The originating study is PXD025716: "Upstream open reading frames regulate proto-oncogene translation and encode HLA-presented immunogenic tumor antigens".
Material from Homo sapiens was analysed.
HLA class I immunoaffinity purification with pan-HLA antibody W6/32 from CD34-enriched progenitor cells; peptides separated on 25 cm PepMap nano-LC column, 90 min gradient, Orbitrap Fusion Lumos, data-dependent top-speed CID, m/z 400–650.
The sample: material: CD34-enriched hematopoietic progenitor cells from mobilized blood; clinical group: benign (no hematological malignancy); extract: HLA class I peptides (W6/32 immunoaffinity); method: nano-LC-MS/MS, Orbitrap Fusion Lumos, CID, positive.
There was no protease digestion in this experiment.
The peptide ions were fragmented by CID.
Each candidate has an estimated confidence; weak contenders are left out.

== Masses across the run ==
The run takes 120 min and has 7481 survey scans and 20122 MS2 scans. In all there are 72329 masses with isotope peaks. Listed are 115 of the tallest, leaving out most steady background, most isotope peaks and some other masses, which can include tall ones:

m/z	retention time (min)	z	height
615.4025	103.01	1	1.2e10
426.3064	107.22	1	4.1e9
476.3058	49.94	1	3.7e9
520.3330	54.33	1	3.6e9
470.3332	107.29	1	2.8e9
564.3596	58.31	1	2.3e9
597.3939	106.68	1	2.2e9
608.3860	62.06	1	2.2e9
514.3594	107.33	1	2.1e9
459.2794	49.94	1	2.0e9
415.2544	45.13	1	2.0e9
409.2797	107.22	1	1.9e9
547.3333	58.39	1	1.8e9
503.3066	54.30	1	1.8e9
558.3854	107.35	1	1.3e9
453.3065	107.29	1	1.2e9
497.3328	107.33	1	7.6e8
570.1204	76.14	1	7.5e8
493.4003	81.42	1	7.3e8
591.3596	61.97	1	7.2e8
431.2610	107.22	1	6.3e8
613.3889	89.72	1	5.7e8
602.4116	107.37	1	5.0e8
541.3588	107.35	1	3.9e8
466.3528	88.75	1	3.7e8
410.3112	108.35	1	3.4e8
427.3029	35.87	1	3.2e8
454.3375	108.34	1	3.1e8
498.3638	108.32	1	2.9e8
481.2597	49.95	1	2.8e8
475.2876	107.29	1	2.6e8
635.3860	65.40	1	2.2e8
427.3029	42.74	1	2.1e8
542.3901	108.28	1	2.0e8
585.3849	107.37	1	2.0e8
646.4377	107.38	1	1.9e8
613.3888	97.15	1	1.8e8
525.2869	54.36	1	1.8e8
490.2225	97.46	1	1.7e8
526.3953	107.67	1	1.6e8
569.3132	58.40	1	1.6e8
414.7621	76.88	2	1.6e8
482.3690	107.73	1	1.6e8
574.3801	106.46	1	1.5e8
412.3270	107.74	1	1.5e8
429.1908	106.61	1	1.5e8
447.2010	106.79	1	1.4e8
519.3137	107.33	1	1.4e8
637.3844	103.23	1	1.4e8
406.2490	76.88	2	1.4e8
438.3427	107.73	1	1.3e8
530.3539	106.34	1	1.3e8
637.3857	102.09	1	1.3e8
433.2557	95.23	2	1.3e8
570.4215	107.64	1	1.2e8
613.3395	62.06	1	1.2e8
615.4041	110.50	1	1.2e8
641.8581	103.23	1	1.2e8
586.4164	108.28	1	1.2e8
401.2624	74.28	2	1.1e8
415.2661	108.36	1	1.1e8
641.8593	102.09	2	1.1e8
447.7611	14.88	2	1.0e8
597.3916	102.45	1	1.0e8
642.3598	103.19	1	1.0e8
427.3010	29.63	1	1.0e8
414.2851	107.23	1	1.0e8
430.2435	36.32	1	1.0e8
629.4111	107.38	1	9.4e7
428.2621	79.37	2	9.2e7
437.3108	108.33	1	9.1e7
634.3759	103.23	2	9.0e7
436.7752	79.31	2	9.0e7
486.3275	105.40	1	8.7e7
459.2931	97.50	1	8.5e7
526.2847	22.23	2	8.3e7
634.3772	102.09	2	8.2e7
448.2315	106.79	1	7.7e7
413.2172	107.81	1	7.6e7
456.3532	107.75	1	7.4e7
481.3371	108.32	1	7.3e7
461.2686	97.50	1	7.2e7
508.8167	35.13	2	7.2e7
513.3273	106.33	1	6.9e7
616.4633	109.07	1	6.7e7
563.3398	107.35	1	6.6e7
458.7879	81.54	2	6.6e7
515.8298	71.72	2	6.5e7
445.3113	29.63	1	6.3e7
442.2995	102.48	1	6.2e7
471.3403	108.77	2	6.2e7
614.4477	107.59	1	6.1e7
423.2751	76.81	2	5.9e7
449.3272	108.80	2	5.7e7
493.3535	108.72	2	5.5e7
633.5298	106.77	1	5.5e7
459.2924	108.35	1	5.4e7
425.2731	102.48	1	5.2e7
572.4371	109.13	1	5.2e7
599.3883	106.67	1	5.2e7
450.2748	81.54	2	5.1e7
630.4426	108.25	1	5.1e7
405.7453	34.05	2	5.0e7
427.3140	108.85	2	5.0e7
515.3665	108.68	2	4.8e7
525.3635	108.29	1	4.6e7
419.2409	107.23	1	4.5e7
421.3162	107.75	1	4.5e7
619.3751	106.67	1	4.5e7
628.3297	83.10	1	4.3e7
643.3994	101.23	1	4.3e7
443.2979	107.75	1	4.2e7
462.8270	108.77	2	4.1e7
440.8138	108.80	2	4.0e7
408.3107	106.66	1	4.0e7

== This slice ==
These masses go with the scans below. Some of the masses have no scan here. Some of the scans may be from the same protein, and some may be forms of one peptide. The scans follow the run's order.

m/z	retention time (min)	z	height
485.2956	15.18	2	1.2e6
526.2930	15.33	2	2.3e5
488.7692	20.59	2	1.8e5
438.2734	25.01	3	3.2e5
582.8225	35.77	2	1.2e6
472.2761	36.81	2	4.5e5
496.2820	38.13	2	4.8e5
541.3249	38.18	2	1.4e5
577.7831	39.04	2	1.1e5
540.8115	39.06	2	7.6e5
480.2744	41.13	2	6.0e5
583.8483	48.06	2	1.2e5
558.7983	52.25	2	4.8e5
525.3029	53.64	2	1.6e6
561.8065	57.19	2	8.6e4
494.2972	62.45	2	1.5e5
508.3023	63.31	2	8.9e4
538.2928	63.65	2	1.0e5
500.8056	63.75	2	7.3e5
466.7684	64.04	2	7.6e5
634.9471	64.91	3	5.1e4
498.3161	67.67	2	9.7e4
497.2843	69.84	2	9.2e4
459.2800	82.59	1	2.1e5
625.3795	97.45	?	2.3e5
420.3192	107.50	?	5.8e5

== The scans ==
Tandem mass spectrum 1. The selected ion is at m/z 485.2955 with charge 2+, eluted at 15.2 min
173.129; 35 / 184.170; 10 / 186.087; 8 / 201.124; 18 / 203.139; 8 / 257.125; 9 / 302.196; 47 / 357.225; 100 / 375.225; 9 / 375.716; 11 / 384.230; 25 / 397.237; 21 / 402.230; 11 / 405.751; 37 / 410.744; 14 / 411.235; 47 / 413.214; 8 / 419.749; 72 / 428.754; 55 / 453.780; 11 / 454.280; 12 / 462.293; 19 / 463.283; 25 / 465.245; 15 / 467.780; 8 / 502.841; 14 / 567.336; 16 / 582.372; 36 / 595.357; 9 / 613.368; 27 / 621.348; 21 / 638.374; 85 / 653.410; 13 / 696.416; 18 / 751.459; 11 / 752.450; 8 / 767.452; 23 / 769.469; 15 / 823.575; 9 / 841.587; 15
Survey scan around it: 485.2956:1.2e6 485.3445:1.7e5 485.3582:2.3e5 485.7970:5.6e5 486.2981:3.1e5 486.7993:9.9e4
Candidate: TVRPKNAAL
Certainty: confident, 99%
Assigned peaks:
173.129 a2
186.087 int(NA)
201.124 b2
203.139 y2
257.125 int(NAA)
357.225 b3
375.225 b7-H2O 2+
375.716 b7-NH3 2+
384.230 b7 2+
410.744 b8-H2O 2+
411.235 b8-NH3 2+
419.749 b8 2+
454.280 b4
582.372 b5
613.368 y6
696.416 b6
767.452 b7
769.469 y7

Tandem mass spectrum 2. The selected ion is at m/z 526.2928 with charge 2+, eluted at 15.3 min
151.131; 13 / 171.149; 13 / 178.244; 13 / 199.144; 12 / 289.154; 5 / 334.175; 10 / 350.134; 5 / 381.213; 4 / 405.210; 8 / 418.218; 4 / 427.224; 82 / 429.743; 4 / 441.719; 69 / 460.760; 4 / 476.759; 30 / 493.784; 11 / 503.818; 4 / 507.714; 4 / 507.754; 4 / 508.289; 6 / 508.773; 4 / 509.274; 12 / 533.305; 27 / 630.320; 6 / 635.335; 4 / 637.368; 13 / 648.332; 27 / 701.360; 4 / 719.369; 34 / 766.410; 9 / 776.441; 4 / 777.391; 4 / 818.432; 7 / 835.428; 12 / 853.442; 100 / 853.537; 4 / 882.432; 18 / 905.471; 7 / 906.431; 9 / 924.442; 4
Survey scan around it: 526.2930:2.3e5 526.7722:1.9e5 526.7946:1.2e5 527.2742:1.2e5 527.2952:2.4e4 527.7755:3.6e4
Candidate: VVSEKQFSK
Certainty: confident, 99%
Assigned peaks:
171.149 a2
199.144 b2
381.213 y3
418.218 y7-H2O 2+
427.224 y7 2+
476.759 y8 2+
509.274 y4
637.368 y5
766.410 y6
835.428 y7-H2O
853.442 y7
905.471 b8
Probably mixed in: GLYADTREK/2 at m/z 526.77, with b3 334.175, b4 405.210, y4 533.305, y5 648.332, y6 719.369, b7 777.391, y7 882.432, b8 906.431

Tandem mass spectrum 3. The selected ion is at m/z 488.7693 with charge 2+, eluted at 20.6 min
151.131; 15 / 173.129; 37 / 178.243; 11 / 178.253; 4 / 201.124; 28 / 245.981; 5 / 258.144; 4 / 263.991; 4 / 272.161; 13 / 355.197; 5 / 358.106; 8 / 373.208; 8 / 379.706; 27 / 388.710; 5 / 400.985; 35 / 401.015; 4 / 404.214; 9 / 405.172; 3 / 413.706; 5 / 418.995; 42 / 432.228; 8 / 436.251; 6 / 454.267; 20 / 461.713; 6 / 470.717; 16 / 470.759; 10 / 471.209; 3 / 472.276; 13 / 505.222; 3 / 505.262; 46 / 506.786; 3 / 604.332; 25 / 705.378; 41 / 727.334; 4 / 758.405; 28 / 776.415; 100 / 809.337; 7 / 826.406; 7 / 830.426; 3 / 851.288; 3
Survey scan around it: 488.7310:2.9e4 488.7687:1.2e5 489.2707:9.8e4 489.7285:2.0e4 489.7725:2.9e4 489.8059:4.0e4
Candidate: SLATVTQEK
Certainty: confident, 99%
Assigned peaks:
173.129 a2
201.124 b2
258.144 y2-H2O
272.161 b3
355.197 b4-H2O
373.208 b4
379.706 y7-H2O 2+
388.710 y7 2+
404.214 y3
436.251 y8-H2O 2+
454.267 b5-H2O
472.276 b5
505.262 y4
604.332 y5
705.378 y6
758.405 y7-H2O
776.415 y7
830.426 b8

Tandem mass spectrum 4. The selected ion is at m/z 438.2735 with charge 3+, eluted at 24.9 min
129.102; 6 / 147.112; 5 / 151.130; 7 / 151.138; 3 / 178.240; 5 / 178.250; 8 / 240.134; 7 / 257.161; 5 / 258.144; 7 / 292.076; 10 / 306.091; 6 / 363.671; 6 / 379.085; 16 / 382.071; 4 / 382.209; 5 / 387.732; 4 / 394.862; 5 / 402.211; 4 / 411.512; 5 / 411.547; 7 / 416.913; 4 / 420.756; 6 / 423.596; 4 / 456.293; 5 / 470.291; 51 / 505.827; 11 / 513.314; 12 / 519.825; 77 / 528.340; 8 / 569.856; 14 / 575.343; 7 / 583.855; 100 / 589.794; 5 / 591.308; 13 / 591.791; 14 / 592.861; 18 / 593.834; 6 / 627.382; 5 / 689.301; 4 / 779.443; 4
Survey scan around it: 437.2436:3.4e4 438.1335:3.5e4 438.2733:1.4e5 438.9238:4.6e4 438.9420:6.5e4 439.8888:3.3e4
Candidate: RIRELTAVVQK
Certainty: probable, 90%
Assigned peaks:
129.102 y1-H2O
147.112 y1
257.161 y2-H2O
258.144 y2-NH3
420.756 b7 2+
470.291 b8 2+
513.314 y9-H2O 2+
519.825 b9 2+
569.856 y10-H2O 2+
575.343 b10-NH3 2+
583.855 b10 2+
627.382 y6-H2O

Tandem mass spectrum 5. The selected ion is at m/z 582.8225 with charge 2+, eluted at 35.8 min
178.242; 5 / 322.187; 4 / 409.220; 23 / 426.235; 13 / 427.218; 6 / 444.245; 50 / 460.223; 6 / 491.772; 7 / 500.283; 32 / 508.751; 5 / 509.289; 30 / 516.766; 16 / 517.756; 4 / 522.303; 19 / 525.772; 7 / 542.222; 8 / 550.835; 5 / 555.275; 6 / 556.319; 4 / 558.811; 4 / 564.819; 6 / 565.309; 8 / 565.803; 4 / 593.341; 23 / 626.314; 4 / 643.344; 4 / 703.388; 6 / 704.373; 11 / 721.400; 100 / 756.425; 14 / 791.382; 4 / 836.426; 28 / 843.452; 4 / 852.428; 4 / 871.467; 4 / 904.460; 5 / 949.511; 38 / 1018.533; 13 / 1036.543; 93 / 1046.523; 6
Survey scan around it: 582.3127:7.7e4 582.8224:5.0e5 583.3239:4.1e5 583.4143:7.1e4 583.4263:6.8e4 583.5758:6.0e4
Candidate: KSLDQAISRF
Certainty: confident, 99%
Assigned peaks:
322.187 y2
409.220 y3
426.235 b4-H2O
427.218 b4-NH3
444.245 b4
491.772 b9-NH3 2+
500.283 b9 2+
522.303 y4
555.275 b5-NH3
593.341 y5
626.314 b6-NH3
643.344 b6
703.388 y6-H2O
704.373 y6-NH3
721.400 y6
756.425 b7
836.426 y7
843.452 b8
949.511 y8
1018.533 y9-H2O
1036.543 y9

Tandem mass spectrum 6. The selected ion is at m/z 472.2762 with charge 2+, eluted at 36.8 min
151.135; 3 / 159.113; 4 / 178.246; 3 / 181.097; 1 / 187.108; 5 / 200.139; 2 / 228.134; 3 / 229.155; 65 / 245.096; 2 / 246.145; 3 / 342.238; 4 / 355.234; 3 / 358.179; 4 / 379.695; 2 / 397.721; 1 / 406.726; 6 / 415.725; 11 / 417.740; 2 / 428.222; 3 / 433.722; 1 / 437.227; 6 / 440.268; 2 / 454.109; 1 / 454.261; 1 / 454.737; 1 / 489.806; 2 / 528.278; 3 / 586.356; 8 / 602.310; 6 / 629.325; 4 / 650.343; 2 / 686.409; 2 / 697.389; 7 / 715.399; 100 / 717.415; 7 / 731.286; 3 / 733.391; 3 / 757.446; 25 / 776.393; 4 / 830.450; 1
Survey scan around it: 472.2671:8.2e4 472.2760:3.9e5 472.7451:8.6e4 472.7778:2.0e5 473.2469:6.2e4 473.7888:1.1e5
Candidate: SVAKESIPL
Certainty: confident, 99%
Assigned peaks:
159.113 a2
187.108 b2
200.139 int(AK)
229.155 y2
342.238 y3
397.721 b8-H2O 2+
406.726 b8 2+
602.310 b6
686.409 y6
697.389 b7-H2O
715.399 b7
757.446 y7

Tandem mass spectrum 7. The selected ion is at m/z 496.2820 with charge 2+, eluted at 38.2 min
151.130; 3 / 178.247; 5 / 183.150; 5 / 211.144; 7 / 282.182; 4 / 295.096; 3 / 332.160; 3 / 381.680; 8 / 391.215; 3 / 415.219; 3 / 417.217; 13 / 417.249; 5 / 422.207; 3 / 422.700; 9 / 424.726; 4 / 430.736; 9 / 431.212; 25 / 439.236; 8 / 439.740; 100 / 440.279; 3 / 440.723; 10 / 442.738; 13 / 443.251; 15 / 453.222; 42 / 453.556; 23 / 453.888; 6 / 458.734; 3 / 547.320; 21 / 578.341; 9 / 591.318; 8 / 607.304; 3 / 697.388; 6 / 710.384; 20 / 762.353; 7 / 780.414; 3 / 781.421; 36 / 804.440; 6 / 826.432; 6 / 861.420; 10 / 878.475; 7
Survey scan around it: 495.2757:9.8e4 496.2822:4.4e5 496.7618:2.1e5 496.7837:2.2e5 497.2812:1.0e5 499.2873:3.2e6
Candidate: LPAYGRTTL
Certainty: confident, 99%
Assigned peaks:
183.150 a2
211.144 b2
282.182 b3
332.160 int(PAY)
391.215 y7 2+
430.736 b8 2+
439.740 y8 2+
547.320 y5
710.384 y6
781.421 y7
878.475 y8

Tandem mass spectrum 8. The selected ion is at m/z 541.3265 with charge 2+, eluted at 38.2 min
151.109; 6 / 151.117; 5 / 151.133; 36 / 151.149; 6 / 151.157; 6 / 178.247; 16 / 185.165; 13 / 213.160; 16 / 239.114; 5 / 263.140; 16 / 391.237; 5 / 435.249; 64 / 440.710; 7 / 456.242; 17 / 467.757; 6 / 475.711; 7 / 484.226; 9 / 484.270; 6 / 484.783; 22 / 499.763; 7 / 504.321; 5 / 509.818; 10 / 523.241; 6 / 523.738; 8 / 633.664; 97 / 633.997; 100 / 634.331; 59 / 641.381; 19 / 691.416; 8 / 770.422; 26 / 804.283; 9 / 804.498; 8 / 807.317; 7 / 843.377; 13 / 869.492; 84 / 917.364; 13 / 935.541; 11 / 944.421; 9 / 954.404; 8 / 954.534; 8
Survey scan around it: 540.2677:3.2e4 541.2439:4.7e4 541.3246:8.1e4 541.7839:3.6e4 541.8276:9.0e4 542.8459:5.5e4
Candidate: IVVEHIIMK
Certainty: confident, 99%
Assigned peaks:
185.165 a2
213.160 b2
391.237 y3
435.249 y7 2+
484.783 y8 2+
504.321 y4
641.381 y5
691.416 b6
770.422 y6
804.498 b7
869.492 y7
935.541 b8

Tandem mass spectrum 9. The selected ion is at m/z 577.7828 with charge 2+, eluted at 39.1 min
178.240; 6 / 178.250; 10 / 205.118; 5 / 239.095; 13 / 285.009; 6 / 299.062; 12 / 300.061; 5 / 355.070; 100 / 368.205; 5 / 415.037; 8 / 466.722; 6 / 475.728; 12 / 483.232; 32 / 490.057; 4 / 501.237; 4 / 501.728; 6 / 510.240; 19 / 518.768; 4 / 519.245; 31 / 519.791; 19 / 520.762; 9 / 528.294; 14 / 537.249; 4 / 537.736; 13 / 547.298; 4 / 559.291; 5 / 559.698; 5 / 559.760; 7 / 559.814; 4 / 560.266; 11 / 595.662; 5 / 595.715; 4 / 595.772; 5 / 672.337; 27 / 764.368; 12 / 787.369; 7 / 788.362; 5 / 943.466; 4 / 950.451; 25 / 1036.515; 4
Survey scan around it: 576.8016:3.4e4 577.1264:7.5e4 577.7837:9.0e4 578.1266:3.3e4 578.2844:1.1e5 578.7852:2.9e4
Candidate: NPRDPPSWSV
Certainty: confident, 99%
Assigned peaks:
205.118 y2
368.205 b3
466.722 b8-H2O 2+
475.728 b8 2+
483.232 b4
510.240 b9-H2O 2+
519.245 b9 2+
520.762 y9 2+
672.337 y6
764.368 b7
787.369 y7
943.466 y8
950.451 b8

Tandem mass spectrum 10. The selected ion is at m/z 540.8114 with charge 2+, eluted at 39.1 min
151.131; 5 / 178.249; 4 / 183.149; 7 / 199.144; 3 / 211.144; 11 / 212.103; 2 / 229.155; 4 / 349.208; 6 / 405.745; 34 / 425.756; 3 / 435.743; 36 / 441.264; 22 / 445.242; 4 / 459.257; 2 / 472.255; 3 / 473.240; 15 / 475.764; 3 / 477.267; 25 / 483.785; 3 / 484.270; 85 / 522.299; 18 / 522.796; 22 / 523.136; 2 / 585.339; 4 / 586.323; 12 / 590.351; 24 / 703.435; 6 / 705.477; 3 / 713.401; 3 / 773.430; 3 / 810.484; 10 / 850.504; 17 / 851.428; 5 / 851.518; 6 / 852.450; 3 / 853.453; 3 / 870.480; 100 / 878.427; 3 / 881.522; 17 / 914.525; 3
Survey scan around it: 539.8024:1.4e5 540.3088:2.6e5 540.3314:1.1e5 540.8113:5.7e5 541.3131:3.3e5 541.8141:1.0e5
Candidate: LPPGNLRNSL
Certainty: probable, 90%
Assigned peaks:
183.149 a2
211.144 b2
435.743 y8 2+
472.255 y4-NH3
484.270 y9 2+
585.339 y5-NH3
773.430 y7
853.453 y8-NH3
870.480 y8

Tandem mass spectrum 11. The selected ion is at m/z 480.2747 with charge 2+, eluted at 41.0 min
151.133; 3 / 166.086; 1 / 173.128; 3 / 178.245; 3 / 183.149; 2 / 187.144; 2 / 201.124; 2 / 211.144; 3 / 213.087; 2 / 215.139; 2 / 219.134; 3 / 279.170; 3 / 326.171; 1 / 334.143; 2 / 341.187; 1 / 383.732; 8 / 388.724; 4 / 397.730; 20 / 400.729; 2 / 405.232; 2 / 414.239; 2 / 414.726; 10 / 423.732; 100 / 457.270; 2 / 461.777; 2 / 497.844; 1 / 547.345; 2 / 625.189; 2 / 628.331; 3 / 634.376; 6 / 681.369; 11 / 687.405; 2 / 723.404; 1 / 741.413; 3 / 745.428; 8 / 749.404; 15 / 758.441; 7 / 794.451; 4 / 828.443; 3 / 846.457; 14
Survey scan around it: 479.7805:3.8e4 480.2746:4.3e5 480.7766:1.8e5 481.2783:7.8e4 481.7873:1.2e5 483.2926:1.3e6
Candidate: IPDSSKISL
Certainty: confident, 98%
Assigned peaks:
183.149 a2
201.124 y2-H2O
211.144 b2
213.087 int(PD)
219.134 y2
326.171 b3
414.726 b8 2+
423.732 y8 2+
547.345 y5
628.331 b6
634.376 y6
723.404 b7-H2O
741.413 b7
749.404 y7
828.443 b8
846.457 y8

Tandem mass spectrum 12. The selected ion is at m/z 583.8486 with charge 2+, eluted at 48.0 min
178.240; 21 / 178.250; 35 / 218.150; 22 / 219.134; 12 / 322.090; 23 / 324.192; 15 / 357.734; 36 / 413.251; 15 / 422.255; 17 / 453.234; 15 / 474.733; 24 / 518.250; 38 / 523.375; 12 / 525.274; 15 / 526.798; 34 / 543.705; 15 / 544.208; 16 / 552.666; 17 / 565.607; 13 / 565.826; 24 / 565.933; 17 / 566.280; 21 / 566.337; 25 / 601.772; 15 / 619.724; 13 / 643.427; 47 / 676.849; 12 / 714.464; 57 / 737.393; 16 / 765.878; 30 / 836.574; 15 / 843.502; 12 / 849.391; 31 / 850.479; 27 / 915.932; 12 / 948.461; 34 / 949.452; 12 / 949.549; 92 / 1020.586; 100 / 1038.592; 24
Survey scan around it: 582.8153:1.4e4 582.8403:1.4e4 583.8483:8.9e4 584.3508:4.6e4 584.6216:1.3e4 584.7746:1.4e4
Candidate: [Gln->pyro-Glu]-QLVEAGRLVAK
Certainty: confident, 99%
Assigned peaks:
218.150 y2
324.192 b3
357.734 y7 2+
413.251 y8-H2O 2+
422.255 y8 2+
453.234 b4
643.427 y6
714.464 y7
737.393 b7
843.502 y8
850.479 b8
949.549 b9
1020.586 b10

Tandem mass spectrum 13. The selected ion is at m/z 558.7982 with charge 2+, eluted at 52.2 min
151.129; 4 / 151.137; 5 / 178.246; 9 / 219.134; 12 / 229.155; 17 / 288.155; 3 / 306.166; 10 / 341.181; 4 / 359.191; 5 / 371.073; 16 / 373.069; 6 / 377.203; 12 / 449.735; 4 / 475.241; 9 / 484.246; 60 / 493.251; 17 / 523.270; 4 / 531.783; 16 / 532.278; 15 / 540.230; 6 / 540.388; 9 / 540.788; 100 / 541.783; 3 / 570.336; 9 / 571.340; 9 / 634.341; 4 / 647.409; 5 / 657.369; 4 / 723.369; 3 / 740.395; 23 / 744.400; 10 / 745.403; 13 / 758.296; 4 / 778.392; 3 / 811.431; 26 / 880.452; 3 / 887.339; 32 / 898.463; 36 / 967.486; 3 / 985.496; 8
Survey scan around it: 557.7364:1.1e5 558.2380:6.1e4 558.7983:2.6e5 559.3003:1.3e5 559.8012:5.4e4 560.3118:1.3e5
Candidate: QPIGSSGIASSL
Certainty: confident, 99%
Assigned peaks:
219.134 y2
288.155 y3-H2O
306.166 y3
359.191 y4-H2O
377.203 y4
634.341 y7
723.369 b8-NH3
740.395 b8
778.392 y9
811.431 b9
880.452 b10-H2O
898.463 b10
967.486 b11-H2O
985.496 b11

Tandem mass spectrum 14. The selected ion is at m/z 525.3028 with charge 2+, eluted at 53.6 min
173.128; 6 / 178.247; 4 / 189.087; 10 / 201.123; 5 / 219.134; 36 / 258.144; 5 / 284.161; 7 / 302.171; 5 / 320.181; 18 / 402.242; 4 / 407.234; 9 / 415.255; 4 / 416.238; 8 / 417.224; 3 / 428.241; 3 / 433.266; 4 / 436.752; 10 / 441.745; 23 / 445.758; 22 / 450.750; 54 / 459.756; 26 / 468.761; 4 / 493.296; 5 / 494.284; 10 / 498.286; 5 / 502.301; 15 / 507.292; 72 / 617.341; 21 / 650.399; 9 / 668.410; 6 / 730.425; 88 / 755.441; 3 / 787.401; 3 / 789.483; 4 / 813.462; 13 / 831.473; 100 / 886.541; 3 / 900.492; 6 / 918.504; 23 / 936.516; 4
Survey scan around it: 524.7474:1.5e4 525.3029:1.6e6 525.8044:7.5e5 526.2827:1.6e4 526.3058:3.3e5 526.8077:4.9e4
Candidate: YPRSILTSL
Certainty: confident, 99%
Assigned peaks:
189.087 int(TS)
201.123 y2-H2O
219.134 y2
302.171 y3-H2O
320.181 y3
407.234 b7-H2O 2+
415.255 y4-H2O
416.238 b7 2+
417.224 b3
433.266 y4
450.750 b8-H2O 2+
459.756 b8 2+
617.341 b5
668.410 int(PRSILT)
730.425 b6
789.483 y7
813.462 b7-H2O
831.473 b7
886.541 y8
900.492 b8-H2O
918.504 b8

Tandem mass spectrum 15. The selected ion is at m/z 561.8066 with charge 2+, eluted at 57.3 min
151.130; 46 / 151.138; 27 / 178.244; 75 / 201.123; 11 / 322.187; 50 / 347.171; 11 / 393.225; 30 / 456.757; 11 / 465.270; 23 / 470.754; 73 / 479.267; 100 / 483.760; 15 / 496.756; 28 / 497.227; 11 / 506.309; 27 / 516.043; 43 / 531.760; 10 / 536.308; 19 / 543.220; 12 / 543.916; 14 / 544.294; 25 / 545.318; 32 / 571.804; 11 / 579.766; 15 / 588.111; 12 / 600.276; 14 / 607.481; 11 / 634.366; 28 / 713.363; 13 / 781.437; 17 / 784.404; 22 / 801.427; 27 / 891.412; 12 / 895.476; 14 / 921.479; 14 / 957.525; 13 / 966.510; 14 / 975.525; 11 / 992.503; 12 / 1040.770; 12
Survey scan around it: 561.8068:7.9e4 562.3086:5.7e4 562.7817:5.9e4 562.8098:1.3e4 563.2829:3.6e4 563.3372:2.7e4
Candidate: GVANFQLARF
Certainty: confident, 99%
Assigned peaks:
322.187 y2
393.225 y3
470.754 b9-NH3 2+
479.267 b9 2+
483.760 y8 2+
506.309 y4
600.276 b6-NH3
634.366 y5
713.363 b7-NH3
781.437 y6
784.404 b8-NH3
801.427 b8
895.476 y7
957.525 b9
966.510 y8

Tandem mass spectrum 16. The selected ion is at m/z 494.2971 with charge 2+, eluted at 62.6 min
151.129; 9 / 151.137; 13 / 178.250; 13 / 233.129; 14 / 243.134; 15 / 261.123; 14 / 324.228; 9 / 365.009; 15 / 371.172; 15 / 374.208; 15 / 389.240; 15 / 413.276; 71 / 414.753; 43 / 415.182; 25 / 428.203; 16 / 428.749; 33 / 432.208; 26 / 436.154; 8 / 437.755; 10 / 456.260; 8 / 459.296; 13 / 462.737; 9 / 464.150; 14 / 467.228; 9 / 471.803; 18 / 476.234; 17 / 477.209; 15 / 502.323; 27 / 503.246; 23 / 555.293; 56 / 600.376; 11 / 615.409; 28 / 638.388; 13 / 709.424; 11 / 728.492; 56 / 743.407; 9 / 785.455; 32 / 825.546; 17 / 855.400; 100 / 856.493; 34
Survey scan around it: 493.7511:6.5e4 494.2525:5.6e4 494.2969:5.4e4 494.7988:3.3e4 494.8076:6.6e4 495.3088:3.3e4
Candidate: LPKADIFAL
Certainty: probable, 90%
Assigned peaks:
428.749 b8 2+
437.755 y8 2+
638.388 b6
785.455 b7
856.493 b8
Probably mixed in: SPWLAGNEL/2 at m/z 493.75, with b3 371.172, y4 432.208, y5 503.246, b5 555.293, b8 855.400

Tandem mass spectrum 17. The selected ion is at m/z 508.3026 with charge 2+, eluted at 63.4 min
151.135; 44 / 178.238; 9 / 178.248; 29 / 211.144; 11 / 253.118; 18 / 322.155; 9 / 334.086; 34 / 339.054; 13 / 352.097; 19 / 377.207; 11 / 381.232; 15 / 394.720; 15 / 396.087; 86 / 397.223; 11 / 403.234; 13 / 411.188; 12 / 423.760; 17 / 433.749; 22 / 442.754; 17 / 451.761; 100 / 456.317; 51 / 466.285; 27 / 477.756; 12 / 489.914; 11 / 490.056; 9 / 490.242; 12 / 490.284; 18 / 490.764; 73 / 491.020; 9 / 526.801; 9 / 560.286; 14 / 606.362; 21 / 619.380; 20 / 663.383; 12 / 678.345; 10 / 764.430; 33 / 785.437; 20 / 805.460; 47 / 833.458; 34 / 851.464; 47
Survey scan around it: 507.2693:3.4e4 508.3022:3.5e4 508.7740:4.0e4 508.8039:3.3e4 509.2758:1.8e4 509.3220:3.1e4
Candidate: LPWYPKVL
Certainty: confident, 99%
Assigned peaks:
211.144 b2
394.720 y6-NH3 2+
397.223 b3
403.234 y6 2+
433.749 b7-H2O 2+
442.754 b7 2+
451.761 y7 2+
456.317 y4
560.286 b4
619.380 y5
785.437 b6
805.460 y6
Probably mixed in: LPQGPLGTSF/2 at m/z 508.77, with y2 253.118, y4 411.188, b6 606.362, b7 663.383, y7 678.345, b8 764.430, b9 851.464

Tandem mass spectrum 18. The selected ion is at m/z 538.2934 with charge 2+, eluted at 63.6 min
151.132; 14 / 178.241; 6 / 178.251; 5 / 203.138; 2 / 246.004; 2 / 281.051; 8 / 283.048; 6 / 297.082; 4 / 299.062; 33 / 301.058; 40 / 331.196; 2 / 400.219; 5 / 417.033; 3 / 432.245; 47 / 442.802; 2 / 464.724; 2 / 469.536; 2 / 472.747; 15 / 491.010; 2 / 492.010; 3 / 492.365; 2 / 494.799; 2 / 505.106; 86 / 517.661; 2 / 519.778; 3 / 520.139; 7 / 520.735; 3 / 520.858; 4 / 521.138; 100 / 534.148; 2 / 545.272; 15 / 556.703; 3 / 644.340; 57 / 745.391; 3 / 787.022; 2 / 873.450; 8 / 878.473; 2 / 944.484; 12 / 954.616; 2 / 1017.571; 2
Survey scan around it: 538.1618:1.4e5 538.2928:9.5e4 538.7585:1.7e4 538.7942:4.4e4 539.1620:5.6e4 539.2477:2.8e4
Candidate: SPNFVVTQAL
Certainty: confident, 99%
Assigned peaks:
203.138 y2
331.196 y3
400.219 int(VTQA)
432.245 y4
545.272 b5
644.340 b6
745.391 b7
873.450 b8
944.484 b9

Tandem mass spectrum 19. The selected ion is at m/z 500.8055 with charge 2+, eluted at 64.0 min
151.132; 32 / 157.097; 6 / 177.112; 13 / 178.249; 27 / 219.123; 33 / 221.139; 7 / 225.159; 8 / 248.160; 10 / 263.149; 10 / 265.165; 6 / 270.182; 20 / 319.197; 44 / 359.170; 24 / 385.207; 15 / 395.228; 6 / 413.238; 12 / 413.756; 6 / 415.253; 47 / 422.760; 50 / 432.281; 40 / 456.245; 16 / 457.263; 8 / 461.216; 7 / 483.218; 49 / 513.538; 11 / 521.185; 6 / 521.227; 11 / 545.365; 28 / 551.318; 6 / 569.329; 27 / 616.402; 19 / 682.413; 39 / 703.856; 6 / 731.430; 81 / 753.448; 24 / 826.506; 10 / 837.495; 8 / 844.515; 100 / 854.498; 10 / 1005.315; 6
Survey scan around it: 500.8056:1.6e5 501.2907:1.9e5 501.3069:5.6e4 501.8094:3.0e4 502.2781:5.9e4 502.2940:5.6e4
Candidate: GVLDAILATK
Certainty: confident, 99%
Assigned peaks:
157.097 b2
248.160 y2
270.182 b3
319.197 y3
385.207 b4
413.238 int(LDAI)
413.756 y8-H2O 2+
415.253 y4-NH3
422.760 y8 2+
432.281 y4
456.245 b5
545.365 y5
551.318 b6-H2O
569.329 b6
616.402 y6
682.413 b7
731.430 y7
753.448 b8
826.506 y8-H2O
844.515 y8
854.498 b9

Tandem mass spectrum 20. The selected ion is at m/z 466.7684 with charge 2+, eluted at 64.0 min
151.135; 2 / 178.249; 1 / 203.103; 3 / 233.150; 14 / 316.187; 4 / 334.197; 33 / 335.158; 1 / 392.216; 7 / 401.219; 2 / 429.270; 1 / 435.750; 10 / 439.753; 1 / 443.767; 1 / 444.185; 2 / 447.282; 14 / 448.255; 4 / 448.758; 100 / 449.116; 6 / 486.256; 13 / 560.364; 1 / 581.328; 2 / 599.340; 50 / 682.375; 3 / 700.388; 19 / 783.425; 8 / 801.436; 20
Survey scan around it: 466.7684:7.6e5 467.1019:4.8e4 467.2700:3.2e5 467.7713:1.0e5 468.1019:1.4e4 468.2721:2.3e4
Candidate: ELKDLTTL
Certainty: possible, 50%
Could also be: SPSTLLTTL - unlikely, 25%; EKLDITTL - unlikely, 5%
Assigned peaks, taking the likeliest candidate:
203.103 int(TT)
233.150 y2
316.187 y3-H2O
334.197 y3
392.216 b7-H2O 2+
401.219 b7 2+
429.270 y4-H2O
447.282 y4
486.256 b4
581.328 b5-H2O
599.340 b5
682.375 b6-H2O
700.388 b6
783.425 b7-H2O
801.436 b7

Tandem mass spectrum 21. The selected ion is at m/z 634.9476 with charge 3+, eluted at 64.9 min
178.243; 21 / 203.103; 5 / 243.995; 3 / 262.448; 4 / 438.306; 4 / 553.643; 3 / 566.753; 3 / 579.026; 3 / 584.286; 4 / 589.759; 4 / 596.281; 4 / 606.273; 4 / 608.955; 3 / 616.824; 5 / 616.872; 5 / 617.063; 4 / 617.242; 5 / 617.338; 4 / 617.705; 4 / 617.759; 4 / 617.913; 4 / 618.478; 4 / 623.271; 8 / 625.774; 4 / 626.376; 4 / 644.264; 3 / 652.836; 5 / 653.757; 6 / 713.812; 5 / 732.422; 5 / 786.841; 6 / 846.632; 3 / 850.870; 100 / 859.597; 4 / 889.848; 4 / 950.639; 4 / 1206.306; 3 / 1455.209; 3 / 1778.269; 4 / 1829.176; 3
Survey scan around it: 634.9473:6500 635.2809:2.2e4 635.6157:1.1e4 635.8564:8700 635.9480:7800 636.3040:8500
Candidate: unassigned

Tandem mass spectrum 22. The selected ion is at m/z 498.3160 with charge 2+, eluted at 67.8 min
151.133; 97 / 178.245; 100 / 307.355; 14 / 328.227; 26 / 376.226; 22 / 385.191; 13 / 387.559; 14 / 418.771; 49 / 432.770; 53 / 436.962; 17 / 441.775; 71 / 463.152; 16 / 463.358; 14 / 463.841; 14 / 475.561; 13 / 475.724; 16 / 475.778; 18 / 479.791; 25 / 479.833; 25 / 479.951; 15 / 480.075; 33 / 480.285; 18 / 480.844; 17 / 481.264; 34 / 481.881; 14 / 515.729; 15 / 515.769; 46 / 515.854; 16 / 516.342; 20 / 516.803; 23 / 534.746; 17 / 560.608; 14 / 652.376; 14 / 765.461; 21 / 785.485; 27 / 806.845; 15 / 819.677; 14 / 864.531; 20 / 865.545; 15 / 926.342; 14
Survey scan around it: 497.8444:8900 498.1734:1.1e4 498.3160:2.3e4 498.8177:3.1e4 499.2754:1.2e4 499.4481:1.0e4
Candidate: LPGLRDLVL
Certainty: probable, 95%
Assigned peaks:
432.770 b8 2+
441.775 y8 2+
652.376 b6
765.461 b7
785.485 y7
864.531 b8

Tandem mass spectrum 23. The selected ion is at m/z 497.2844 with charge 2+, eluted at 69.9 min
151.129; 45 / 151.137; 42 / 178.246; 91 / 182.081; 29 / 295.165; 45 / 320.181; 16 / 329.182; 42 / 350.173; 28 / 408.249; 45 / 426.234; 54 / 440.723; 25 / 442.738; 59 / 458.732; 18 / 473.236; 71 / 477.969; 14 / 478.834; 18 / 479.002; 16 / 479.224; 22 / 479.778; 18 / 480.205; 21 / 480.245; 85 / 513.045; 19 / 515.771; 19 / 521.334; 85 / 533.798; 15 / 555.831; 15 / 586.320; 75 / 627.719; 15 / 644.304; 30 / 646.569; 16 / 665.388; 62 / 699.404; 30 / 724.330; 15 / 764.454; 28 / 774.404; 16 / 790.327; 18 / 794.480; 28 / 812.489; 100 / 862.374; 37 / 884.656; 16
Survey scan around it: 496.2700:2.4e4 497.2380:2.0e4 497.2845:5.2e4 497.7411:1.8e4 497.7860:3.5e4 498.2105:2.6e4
Candidate: GTAVGSILLY
Certainty: confident, 99%
Assigned peaks:
182.081 y1
295.165 y2
329.182 b4
408.249 y3
473.236 b6
521.334 y4
586.320 b7
665.388 y6
699.404 b8
764.454 y7
794.480 b9-H2O
812.489 b9

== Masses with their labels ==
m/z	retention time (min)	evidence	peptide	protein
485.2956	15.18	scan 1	TVRPKNAAL	MYCN
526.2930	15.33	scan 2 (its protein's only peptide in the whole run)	VVSEKQFSK	RPL22L1 (rests on one peptide)
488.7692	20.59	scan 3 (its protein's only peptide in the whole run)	SLATVTQEK	GCC1 (rests on one peptide)
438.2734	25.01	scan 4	RIRELTAVVQK	RPS3
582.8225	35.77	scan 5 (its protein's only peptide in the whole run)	KSLDQAISRF	CYFIP2 (rests on one peptide)
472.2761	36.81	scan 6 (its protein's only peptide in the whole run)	SVAKESIPL	CASTOR2 (rests on one peptide)
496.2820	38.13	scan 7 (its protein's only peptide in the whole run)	LPAYGRTTL	DMTN (rests on one peptide)
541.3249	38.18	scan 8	IVVEHIIMK	TMEM33
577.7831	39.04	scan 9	NPRDPPSWSV	TLN1
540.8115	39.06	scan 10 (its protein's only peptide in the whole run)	LPPGNLRNSL	PROM1 (rests on one peptide)
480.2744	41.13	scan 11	IPDSSKISL	SETD2
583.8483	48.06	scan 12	[Gln->pyro-Glu]-QLVEAGRLVAK	TLN1
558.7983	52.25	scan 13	QPIGSSGIASSL	SETD2
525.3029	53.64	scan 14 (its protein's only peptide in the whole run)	YPRSILTSL	TRIM24 (rests on one peptide)
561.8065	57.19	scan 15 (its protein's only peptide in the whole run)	GVANFQLARF	NOXA1 (rests on one peptide)
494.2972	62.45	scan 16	LPKADIFAL	WEE1 (or a close relative)
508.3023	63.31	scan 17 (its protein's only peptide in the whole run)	LPWYPKVL	THOC2 (rests on one peptide)
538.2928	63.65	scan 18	SPNFVVTQAL	HERC1
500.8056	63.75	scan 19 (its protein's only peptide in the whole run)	GVLDAILATK	ASMTL (rests on one peptide)
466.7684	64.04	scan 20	ELKDLTTL (uncertain)	-
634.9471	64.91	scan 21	no label	-
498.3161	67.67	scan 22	LPGLRDLVL	KDM2B
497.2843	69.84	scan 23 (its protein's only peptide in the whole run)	GTAVGSILLY	WDR43 (rests on one peptide)
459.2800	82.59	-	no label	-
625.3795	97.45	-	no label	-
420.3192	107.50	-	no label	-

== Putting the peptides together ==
- Scans 9 and 12: 2 peptides of Talin-1 (TLN1, Q9Y490). These scans cover residues 735-745 and 1623-1632 of its 2541 residues.
- Scans 11 and 13: 2 peptides of Histone-lysine N-methyltransferase SETD2 (SETD2, Q9BYW2). These scans cover residues 292-300 and 872-883 of its 2564 residues.